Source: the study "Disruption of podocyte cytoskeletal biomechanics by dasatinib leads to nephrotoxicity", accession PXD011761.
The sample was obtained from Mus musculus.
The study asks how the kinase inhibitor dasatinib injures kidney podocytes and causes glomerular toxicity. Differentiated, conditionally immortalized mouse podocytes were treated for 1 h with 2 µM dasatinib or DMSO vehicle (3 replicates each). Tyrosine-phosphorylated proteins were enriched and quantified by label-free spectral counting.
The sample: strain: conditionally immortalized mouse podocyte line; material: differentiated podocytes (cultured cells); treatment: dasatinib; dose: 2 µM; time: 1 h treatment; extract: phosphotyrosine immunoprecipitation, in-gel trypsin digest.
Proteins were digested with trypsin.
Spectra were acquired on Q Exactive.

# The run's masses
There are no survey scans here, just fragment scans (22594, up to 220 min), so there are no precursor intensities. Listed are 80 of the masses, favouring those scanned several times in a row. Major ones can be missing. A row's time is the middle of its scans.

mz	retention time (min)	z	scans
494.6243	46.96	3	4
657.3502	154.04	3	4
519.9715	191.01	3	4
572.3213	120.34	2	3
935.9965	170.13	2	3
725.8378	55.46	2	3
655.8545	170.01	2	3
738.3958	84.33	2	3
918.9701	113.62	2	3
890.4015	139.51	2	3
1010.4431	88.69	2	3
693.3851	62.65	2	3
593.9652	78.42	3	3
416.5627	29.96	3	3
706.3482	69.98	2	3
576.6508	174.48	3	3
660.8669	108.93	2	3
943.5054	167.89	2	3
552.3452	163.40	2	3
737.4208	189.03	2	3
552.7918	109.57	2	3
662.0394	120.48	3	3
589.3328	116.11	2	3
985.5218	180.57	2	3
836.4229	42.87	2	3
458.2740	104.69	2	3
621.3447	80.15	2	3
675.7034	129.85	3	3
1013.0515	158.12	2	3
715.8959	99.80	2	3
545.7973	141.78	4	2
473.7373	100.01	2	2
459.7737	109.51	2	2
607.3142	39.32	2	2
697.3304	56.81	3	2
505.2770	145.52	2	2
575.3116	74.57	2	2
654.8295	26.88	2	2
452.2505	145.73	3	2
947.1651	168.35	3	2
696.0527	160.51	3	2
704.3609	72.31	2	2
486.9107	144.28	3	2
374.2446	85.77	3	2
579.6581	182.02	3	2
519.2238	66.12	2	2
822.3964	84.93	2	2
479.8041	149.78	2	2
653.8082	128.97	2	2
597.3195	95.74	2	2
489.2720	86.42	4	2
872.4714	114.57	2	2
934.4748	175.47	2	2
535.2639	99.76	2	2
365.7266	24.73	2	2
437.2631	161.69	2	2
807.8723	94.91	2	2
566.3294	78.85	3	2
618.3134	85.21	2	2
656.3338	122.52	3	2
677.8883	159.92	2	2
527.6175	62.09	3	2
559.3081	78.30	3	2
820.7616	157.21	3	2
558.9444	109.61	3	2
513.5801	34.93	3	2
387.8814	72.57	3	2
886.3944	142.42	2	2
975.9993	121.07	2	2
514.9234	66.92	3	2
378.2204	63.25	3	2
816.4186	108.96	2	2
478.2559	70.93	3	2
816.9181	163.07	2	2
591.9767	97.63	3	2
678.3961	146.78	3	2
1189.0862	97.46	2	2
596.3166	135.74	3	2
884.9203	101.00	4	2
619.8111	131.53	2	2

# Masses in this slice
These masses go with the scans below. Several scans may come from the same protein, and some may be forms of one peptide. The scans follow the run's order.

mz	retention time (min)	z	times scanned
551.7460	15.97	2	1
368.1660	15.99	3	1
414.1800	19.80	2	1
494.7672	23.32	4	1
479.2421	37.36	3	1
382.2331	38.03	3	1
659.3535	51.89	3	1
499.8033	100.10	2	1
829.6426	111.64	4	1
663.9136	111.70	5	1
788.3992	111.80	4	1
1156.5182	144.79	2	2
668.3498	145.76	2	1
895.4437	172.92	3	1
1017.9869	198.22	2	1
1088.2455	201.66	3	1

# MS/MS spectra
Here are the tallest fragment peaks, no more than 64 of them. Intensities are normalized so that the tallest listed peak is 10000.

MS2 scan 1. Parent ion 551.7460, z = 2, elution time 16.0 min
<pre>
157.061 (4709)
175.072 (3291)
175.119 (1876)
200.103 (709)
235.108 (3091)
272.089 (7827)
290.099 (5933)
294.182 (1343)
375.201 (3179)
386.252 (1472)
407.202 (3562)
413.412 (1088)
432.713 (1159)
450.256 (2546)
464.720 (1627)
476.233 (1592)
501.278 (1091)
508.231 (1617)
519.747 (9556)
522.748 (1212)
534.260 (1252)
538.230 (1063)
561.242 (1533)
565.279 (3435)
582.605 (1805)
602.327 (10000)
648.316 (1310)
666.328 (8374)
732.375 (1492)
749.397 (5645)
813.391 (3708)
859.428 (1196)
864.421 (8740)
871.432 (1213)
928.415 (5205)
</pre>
Call: SSDFTDRM[Oxidation]K (near certain)
Peak assignments: 602.33 y5-CH4SO+, 519.75 p-CH4SO++, 864.42 y7-CH4SO+, 666.33 y5+, 272.09 b3-H2O+, 290.10 b3+, 749.40 y6-CH4SO+, 928.42 y7+, 157.06 b2-H2O+, 813.39 y6+, 407.20 y6++, 565.28 y4+, 175.07 b2+, 375.20 y6-CH4SO++, 450.26 y3+, 464.72 y7++, 508.23 y8++, 476.23 y8-CH4SO++, 386.25 y3-CH4SO+, 648.32 y5-H2O+, 432.71 y7-CH4SO++, 501.28 y4-CH4SO+

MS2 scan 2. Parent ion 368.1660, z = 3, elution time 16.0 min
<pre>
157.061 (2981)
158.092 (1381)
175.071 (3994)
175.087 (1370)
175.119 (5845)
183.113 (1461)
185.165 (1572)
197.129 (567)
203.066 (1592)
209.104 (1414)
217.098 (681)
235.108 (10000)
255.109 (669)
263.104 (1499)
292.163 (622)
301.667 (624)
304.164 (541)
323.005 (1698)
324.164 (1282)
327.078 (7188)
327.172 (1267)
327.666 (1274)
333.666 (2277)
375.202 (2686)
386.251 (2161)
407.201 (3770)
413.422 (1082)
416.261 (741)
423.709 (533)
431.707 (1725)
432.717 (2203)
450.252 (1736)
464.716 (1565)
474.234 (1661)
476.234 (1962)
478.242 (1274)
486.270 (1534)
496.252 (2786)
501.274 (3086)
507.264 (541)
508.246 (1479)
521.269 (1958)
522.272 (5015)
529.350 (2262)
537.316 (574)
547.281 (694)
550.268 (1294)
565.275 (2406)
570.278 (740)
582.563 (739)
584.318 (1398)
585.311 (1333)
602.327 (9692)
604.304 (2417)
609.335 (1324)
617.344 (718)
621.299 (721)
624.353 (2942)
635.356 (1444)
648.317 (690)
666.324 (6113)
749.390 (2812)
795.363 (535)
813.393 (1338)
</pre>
The same neutral mass as scan 1, in a different charge state and at about the same time. Recurring here: scan 1's b2+, y3+, y4+, y5+, y6+, y6++ and y7++.
Call: SSDFTDRM[Oxidation]K (near certain)
Peak assignments: 602.33 y5-CH4SO+, 666.32 y5+, 175.07 b2+, 407.20 y6++, 157.06 b2-H2O+, 749.39 y6-CH4SO+, 375.20 y6-CH4SO++, 565.28 y4+, 333.67 y5++, 432.72 y7-CH4SO++, 386.25 y3-CH4SO+, 450.25 y3+, 464.72 y7++, 813.39 y6+, 648.32 y5-H2O+, 301.67 y5-CH4SO++

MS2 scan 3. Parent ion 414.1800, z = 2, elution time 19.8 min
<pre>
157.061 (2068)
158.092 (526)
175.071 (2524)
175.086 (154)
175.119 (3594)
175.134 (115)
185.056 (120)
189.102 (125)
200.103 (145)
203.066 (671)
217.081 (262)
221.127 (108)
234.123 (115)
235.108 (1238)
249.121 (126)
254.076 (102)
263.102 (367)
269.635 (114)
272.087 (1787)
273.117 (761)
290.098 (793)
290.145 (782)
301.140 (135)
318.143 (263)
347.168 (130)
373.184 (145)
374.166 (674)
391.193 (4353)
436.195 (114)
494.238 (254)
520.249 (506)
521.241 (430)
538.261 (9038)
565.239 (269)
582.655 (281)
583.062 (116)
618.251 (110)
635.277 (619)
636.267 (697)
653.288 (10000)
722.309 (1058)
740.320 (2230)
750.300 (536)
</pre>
Compared with scan 2, the neutral mass is about 275.13 Da lighter. Recurring here: scan 2's b2+. Shifted by that mass, divided by the ion's charge: that scan's y3+ to 175.12 (y1+ here), y4+ to 290.15 (y2+ here), y5+ to 391.19 (y3+ here), y6+ to 538.26 (y4+ here), y6++ to 269.64 (y4++ here).
Call: SSDFTDR (near certain)
Peak assignments: 653.29 y5+, 538.26 y4+, 391.19 y3+, 175.12 y1+, 175.07 b2+, 740.32 y6+, 157.06 b2-H2O+, 272.09 b3-H2O+, 235.11 int DF-CO, 722.31 y6-H2O+, 290.10 b3+, 290.15 y2+, 273.12 y2-NH3+, 636.27 y5-NH3+, 374.17 y3-NH3+, 203.07 int SD, 635.28 y5-H2O+, 158.09 y1-NH3+, 520.25 y4-H2O+, 263.10 int DF, 318.14 y5-H2O++, 217.08 int TD, 373.18 y3-H2O+, 249.12 int FT, 185.06 int SD-H2O, 269.64 y4++, 221.13 int FT-CO

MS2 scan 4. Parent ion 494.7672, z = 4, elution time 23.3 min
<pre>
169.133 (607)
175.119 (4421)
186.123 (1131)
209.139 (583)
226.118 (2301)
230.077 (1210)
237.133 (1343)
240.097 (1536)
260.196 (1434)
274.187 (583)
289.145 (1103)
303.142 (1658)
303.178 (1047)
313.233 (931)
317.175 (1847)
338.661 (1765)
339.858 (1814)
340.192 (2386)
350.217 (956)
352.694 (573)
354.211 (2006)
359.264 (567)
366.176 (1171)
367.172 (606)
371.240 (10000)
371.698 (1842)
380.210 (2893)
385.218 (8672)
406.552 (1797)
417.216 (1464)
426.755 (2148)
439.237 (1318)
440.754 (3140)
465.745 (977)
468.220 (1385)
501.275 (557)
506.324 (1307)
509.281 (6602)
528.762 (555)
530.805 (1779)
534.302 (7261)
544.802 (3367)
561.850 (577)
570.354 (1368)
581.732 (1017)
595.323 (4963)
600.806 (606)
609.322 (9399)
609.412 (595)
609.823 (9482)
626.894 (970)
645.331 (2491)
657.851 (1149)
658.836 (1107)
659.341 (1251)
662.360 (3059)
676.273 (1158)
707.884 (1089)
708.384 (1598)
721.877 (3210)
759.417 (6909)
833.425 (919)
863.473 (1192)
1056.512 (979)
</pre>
Call: RLDERPIHAEPQYPVR (near certain)
Peak assignments: 371.24 y3+, 609.82 b10++ iso1, 609.32 b10++, 385.22 b3+, 534.30 y4+, 759.42 y6+, 509.28 b8++, 175.12 y1+, 544.80 b9++, 721.88 b12++, 440.75 b7++, 662.36 y5+, 380.21 y6++, 645.33 y5-NH3+, 226.12 int PQ, 354.21 y3-NH3+, 371.70 y6-NH3++, 339.86 b8+++, 406.55 b10+++, 863.47 b7-NH3+, 657.85 b11++, 186.12 y3++, 600.81 b10-NH3++, 274.19 y2+

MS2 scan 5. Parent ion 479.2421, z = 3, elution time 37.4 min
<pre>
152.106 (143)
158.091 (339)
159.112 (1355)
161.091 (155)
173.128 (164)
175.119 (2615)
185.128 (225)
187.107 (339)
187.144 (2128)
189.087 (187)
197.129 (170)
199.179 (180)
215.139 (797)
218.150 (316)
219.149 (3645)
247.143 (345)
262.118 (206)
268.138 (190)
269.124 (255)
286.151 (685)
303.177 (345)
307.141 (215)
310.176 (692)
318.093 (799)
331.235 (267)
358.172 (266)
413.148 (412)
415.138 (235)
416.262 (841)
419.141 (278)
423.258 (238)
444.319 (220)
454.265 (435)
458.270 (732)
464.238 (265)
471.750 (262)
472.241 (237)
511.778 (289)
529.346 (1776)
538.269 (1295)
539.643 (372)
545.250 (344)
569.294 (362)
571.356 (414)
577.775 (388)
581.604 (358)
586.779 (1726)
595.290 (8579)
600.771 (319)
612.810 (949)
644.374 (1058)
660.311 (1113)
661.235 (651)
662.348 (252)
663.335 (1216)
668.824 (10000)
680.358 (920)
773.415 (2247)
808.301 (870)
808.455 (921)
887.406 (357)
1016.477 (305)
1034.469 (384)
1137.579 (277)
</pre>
Call: VFNDC[Carbamidomethyl]RDIIQR (near certain)
Peak assignments: 668.82 y10++, 595.29 y9++, 219.15 a2+, 175.12 y1+, 529.35 y4+, 586.78 y9-NH3++, 538.27 y8++, 660.31 y10-NH3++, 644.37 y5+, 416.26 y3+, 286.15 y2-NH3+, 303.18 y2+, 247.14 b2+, 545.25 int C[Carbamidomethyl]RDI, 158.09 y1-NH3+, 471.75 y7-H2O++, 472.24 y7-NH3++, 262.12 int FN

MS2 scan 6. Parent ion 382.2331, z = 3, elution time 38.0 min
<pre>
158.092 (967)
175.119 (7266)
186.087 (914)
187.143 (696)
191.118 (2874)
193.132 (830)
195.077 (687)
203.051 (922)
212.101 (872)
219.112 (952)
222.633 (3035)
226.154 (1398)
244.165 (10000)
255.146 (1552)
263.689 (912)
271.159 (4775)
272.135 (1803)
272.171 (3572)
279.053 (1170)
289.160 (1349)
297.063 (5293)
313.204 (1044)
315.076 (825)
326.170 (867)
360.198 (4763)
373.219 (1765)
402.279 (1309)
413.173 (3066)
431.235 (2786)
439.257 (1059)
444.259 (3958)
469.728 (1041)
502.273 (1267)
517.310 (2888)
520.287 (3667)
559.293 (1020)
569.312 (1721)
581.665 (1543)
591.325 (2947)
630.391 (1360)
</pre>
Call: IKQLAAFTPR (near certain)
Peak assignments: 175.12 y1+, 520.29 y4+, 272.17 y2+, 591.33 y5+, 373.22 y3+, 255.15 y2-NH3+, 502.27 y4-H2O+, 313.20 b6++, 158.09 y1-NH3+

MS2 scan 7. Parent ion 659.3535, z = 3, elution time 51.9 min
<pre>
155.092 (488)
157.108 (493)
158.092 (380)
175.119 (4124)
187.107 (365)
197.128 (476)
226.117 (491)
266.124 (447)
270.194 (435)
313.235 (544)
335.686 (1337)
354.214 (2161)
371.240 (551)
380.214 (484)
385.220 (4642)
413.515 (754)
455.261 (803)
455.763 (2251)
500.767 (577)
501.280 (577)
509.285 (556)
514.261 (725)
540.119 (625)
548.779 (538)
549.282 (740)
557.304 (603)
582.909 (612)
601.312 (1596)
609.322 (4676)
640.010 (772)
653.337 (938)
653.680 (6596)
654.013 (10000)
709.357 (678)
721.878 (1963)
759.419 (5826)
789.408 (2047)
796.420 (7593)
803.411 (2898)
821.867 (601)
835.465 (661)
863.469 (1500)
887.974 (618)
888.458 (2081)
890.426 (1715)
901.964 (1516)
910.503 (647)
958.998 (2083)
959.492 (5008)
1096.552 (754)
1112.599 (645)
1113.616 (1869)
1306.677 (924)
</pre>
Same neutral mass as scan 4, at another charge, but 29 min later. The peaks in common include scan 4's b3+, b8++, b10++, b12++, y1+, y3+, y6+ and y6++.
Call: RLDERPIHAEPQYPVR (near certain)
Peak assignments: 654.01 p-NH3+++ iso1, 796.42 y13++, 653.68 p-NH3+++, 759.42 y6+, 959.49 y8+, 609.32 b10++, 385.22 b3+, 175.12 y1+, 803.41 b13++, 354.21 y3-NH3+, 888.46 y7+, 721.88 b12++, 901.96 y15-NH3++, 863.47 b7-NH3+, 335.69 b5++, 1306.68 y11+, 1096.55 y9+, 514.26 b4+, 500.77 b8-NH3++, 509.29 b8++, 371.24 y3+, 548.78 y9++, 157.11 y1-H2O+, 226.12 int PQ, 380.21 y6++, 197.13 int PV, 270.19 b2+, 158.09 y1-NH3+

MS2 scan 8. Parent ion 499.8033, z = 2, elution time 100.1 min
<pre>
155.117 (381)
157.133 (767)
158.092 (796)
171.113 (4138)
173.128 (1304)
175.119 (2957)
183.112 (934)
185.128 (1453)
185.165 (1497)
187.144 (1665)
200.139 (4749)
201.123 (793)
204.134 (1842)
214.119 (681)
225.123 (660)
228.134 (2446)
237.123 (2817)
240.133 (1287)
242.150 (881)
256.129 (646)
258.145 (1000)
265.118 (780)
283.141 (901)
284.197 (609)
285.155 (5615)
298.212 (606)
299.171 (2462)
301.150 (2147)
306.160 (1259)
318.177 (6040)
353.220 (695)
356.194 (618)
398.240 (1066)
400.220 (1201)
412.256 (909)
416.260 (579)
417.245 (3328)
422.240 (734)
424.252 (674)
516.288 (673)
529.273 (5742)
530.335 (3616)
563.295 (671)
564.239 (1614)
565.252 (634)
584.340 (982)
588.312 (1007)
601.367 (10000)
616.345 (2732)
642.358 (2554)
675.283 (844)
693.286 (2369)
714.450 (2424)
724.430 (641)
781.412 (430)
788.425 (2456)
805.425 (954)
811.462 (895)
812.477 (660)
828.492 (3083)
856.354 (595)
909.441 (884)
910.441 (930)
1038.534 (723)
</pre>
Call: GINIALVNGK (near certain)
Peak assignments: 601.37 y6+, 318.18 y3+, 285.16 b3+, 200.14 int IN-CO, 171.11 b2+, 530.34 y5+, 417.25 y4+, 828.49 y8+, 299.17 int NIA, 228.13 int IN, 714.45 y7+, 301.15 y3-NH3+, 204.13 y2+, 185.13 int IA, 400.22 y4-NH3+, 398.24 b4+, 584.34 y6-NH3+, 412.26 int INIA, 811.46 y8-NH3+, 157.13 int IA-CO, 214.12 int VN, 284.20 int ALV, 298.21 int IAL

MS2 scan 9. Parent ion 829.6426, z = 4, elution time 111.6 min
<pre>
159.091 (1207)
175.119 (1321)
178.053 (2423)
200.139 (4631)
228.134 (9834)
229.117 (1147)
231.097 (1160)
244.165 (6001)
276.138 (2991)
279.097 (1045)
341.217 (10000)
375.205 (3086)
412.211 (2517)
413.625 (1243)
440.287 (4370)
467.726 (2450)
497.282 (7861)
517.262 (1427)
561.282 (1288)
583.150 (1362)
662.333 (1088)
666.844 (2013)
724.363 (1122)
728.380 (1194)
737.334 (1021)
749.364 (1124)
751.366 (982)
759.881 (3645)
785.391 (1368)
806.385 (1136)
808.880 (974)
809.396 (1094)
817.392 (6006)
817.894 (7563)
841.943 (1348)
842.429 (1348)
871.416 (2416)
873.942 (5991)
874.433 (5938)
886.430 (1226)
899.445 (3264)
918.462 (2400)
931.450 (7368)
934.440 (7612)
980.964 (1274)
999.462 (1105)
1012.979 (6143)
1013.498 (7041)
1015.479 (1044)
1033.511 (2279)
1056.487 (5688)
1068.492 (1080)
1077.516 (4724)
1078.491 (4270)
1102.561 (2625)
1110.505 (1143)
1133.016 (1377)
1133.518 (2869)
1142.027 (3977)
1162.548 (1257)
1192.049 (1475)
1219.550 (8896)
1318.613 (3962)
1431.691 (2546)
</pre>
Call: M[Oxidation]KVWTSGQVEEYDLDADDINSRVEM[Oxidation]KPK (near certain)
Peak assignments: 228.13 int QV, 497.28 b4-CH4SO+, 934.44 b8+, 817.89 y14++ iso1, 931.45 y16++, 1012.98 y17++, 817.39 y14++, 244.17 y2+, 873.94 y15++, 1077.52 y18++, 200.14 int QV-CO, 1142.03 y19++, 1318.61 y23-H2O++, 759.88 y13++, 899.45 y16-CH4SO++, 375.21 b3+, 276.14 b2+, 1133.52 y19-NH3++, 467.73 b8++, 1033.51 b9+, 666.84 y11++, 517.26 b9++, 1133.02 y19-H2O++, 785.39 y14-CH4SO++, 841.94 y15-CH4SO++, 561.28 b4+, 1162.55 b10+, 159.09 Imm-W, 229.12 int VE, 806.39 b7+, 749.36 b6+, 724.36 y12++, 662.33 b5+, 1068.49 y18-H2O++, 279.10 int YD, 751.37 y13-NH3++, 808.88 y14-NH3++

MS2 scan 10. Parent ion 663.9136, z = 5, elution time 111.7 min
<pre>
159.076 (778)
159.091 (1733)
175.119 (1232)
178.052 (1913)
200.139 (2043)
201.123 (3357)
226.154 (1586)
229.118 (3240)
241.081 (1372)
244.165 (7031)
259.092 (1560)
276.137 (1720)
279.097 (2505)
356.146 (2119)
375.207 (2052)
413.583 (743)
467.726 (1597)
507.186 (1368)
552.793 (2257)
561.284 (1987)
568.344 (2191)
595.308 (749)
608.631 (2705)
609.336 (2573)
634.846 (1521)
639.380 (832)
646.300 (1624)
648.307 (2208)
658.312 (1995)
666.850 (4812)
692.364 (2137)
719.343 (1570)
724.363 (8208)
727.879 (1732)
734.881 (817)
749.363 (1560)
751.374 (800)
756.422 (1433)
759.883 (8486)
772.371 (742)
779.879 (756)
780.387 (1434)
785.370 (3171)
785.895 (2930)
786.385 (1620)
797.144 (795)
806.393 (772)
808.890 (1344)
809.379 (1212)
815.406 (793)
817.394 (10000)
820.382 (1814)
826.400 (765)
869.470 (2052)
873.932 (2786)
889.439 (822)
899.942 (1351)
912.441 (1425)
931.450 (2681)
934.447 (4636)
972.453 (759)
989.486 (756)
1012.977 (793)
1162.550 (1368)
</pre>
Same neutral mass as scan 9, in a different charge state and at about the same time. Shared peaks include scan 9's y2+, y11++, y12++, y13++, y14++, y15++, y16++ and y17++.
Call: M[Oxidation]KVWTSGQVEEYDLDADDINSRVEM[Oxidation]KPK (near certain)
Peak assignments: 817.39 y14++, 759.88 y13++, 724.36 y12++, 244.17 y2+, 666.85 y11++, 934.45 b8+, 201.12 int VE-CO, 229.12 int VE, 873.93 y15++, 931.45 y16++, 609.34 y10++, 279.10 int YD, 552.79 y9++, 692.36 y12-CH4SO++, 375.21 b3+, 561.28 b4+, 159.09 Imm-W, 727.88 y13-CH4SO++, 276.14 b2+, 646.30 b11++, 467.73 b8++, 226.15 y2-H2O+, 259.09 int EE, 749.36 b6+, 634.85 y11-CH4SO++, 241.08 int EE-H2O, 1162.55 b10+, 808.89 y14-NH3++, 751.37 y13-NH3++, 1012.98 y17++, 806.39 b7+

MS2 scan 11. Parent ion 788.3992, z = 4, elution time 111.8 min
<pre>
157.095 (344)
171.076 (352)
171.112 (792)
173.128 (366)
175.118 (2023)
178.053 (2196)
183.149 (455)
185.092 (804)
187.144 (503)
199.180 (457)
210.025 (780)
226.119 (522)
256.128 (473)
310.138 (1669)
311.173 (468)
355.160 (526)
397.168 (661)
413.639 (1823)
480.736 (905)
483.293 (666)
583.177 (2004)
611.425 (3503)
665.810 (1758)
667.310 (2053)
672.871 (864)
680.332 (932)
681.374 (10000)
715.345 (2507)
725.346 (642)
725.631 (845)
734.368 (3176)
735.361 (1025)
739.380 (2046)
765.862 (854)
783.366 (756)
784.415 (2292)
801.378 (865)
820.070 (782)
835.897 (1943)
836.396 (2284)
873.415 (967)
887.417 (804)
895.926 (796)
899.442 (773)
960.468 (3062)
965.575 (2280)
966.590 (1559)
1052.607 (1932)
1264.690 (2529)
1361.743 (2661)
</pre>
Call: HRGPSAQPEPDTGVTASTPPDSPQEPLLLR (very likely)
Peak assignments: 681.37 y12++, 611.43 y5+, 734.37 b7+, 960.47 b9+, 1361.74 y12+, 1264.69 y11+, 715.35 b14++, 836.40 b17-NH3++, 965.58 y8+, 175.12 y1+, 835.90 b17-H2O++, 1052.61 y9+, 665.81 b13++, 310.14 int PPD, 480.74 b9++, 801.38 b16++, 765.86 b15++, 185.09 int PS, 483.29 y8++, 355.16 int QPE, 226.12 int QP, 256.13 int PSA, 157.10 int GV

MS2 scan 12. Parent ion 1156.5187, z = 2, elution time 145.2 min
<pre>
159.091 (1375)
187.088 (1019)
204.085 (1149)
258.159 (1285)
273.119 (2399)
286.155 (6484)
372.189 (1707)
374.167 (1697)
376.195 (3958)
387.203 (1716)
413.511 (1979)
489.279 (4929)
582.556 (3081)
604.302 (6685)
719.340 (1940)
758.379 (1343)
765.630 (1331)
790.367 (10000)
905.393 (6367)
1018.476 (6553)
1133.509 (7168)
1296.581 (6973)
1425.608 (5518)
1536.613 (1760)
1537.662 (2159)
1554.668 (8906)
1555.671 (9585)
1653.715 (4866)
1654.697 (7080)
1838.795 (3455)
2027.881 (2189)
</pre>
Call: VWTSGQVEEYDLDADDINSR (near certain)
Peak assignments: 790.37 y7+, 1555.67 y13+ iso1, 1554.67 y13+, 1133.51 y10+, 1296.58 y11+, 604.30 y5+, 1018.48 y9+, 286.16 b2+, 905.39 y8+, 1425.61 y12+, 489.28 y4+, 1653.72 y14+, 376.20 y3+, 1838.80 y16+, 273.12 int SGQ, 719.34 y6+, 387.20 b3+, 372.19 int SGQV, 374.17 int TSGQ, 159.09 Imm-W, 758.38 b7+, 258.16 a2+

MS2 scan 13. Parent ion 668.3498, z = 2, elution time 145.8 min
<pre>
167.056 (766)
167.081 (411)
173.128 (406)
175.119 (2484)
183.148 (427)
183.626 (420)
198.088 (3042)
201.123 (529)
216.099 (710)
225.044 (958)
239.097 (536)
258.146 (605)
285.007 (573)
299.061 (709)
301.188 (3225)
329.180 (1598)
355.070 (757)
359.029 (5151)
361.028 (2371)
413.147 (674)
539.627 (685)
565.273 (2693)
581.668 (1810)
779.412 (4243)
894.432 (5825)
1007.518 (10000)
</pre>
Call: ASGIIDTLFQDR (near certain)
Peak assignments: 1007.52 y8+, 894.43 y7+, 779.41 y6+, 301.19 a4+, 198.09 b3-H2O+, 565.27 y4+, 175.12 y1+, 329.18 b4+, 216.10 b3+, 258.15 int SGI

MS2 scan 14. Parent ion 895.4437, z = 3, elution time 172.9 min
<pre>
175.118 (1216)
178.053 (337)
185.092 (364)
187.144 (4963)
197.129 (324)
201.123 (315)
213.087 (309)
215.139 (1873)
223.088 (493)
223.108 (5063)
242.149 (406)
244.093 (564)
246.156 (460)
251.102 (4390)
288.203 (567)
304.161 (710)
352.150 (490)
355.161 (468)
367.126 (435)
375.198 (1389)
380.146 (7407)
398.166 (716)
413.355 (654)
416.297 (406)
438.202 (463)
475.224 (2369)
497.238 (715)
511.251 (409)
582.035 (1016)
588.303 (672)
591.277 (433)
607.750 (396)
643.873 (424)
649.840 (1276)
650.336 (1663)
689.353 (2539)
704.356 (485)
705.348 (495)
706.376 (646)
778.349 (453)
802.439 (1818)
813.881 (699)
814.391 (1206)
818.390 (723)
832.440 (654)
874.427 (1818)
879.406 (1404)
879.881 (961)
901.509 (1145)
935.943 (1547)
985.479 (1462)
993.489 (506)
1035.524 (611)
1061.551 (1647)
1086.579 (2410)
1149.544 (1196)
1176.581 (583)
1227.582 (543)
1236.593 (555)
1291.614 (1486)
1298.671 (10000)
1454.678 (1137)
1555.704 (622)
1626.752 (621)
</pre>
Call: TIQDGTVVLMATYDDGATKLTDEAR (near certain)
Peak assignments: 380.15 int TYD, 187.14 a2+, 215.14 b2+, 1061.55 y10+, 935.94 y17++, 1291.61 y12+, 985.48 y18++, 879.41 y16++, 375.20 y3+, 175.12 y1+, 1454.68 y13+, 497.24 b5-H2O+, 813.88 y15++, 832.44 y7+, 1555.70 y14+, 1626.75 y15+, 1176.58 y11+, 244.09 int DGA, 704.36 y6+, 246.16 y2+, 591.28 y5+, 197.13 b2-H2O+

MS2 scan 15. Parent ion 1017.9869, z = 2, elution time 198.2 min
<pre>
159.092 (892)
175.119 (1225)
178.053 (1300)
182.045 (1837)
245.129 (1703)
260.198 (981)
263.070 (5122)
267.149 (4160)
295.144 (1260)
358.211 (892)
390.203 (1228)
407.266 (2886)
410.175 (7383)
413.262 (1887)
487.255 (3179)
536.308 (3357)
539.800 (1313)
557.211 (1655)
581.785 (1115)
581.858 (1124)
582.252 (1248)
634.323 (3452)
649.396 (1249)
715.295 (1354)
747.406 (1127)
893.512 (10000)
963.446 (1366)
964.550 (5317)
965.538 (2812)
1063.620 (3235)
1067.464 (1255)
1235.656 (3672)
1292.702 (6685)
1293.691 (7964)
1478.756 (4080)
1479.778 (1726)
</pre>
Call: FFDM[Oxidation]WGGDVAPFIEFLK (near certain)
Peak assignments: 893.51 y7+, 410.18 b3+, 1292.70 y12+, 964.55 y8+, 263.07 int DM[Oxidation], 267.15 a2+, 1478.76 y13+, 1235.66 y11+, 634.32 int PFIEF, 536.31 y4+, 1063.62 y9+, 487.26 int PFIE, 407.27 y3+, 245.13 int PF, 557.21 b4+, 295.14 b2+, 649.40 y5+, 390.20 int FIE, 747.41 int PFIEFL, 260.20 y2+, 159.09 Imm-W, 358.21 int PFI

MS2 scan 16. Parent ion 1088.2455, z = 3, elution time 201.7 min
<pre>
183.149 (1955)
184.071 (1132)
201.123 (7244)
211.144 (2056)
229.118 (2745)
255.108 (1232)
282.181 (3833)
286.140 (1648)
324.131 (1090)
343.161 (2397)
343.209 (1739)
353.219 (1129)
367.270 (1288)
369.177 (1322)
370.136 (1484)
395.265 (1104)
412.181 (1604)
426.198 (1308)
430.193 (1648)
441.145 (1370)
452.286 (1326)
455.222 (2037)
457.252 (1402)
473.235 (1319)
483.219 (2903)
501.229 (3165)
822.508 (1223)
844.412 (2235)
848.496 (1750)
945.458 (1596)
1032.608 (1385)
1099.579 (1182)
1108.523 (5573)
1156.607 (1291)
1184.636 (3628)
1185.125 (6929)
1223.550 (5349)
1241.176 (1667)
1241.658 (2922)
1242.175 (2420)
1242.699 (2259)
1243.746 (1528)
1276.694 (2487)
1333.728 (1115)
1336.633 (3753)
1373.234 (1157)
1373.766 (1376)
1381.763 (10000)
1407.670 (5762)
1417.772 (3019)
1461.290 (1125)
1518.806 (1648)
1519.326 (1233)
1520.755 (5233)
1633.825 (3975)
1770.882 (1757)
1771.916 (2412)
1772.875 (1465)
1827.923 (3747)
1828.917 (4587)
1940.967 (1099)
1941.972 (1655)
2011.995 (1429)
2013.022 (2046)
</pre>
Call: DLGGSAPLAIGLSVALGHLLAIDYTGC[Carbamidomethyl]GINPAR (near certain)
Peak assignments: 1381.76 y27++, 201.12 a2+, 1407.67 y13+, 1108.52 y10+, 1223.55 y11+, 1520.76 y14+, 1828.92 y17+ iso1, 1633.83 y15+, 282.18 int APL, 1336.63 y12+, 1827.92 y17+, 1184.64 y23++, 501.23 b6+, 483.22 b6-H2O+, 229.12 b2+, 1276.69 y25++, 343.16 b4+, 844.41 y8+, 211.14 int PL, 183.15 int PL-CO, 1770.88 y16+, 343.21 y3+, 1241.18 y24++, 286.14 b3+, 430.19 b5+, 412.18 b5-H2O+, 945.46 y9+, 457.25 y4+, 452.29 int PLAIG, 473.24 y9++, 1099.58 y21++, 1373.23 y27-NH3++, 353.22 int APLA, 395.27 int PLAI

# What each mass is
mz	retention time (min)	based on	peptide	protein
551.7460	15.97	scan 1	SSDFTDRM[Oxidation]K	Aqp1
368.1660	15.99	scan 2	SSDFTDRM[Oxidation]K	Aqp1
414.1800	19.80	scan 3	SSDFTDR	Aqp1
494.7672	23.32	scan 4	RLDERPIHAEPQYPVR	Cdh2
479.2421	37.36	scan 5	VFNDC[Carbamidomethyl]RDIIQR	Gnas (or a close relative)
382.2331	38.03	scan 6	IKQLAAFTPR	Tmem201
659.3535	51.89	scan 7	RLDERPIHAEPQYPVR	Cdh2
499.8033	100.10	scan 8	GINIALVNGK	Fam3c
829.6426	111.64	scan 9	M[Oxidation]KVWTSGQVEEYDLDADDINSRVEM[Oxidation]KPK	Aqp1
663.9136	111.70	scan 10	M[Oxidation]KVWTSGQVEEYDLDADDINSRVEM[Oxidation]KPK	Aqp1
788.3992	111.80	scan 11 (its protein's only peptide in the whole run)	HRGPSAQPEPDTGVTASTPPDSPQEPLLLR	Tmub1 (rests on one peptide)
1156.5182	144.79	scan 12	VWTSGQVEEYDLDADDINSR	Aqp1
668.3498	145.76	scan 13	ASGIIDTLFQDR	Clu
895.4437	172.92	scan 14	TIQDGTVVLMATYDDGATKLTDEAR	Fam3c
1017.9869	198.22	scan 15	FFDM[Oxidation]WGGDVAPFIEFLK	Fam3c
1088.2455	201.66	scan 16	DLGGSAPLAIGLSVALGHLLAIDYTGC[Carbamidomethyl]GINPAR	Aqp1

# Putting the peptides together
- Scans 1, 2, 3, 9, 10, 12 and 16: 5 peptides of Aquaporin-1 (Aqp1, Q02013). These scans cover residues 163-195 and 235-269 of its 269 residues.
- Scans 8, 14 and 15: 3 peptides of Protein FAM3C (Fam3c, Q91VU0). These scans cover residues 103-112 and 121-162 of its 227 residues.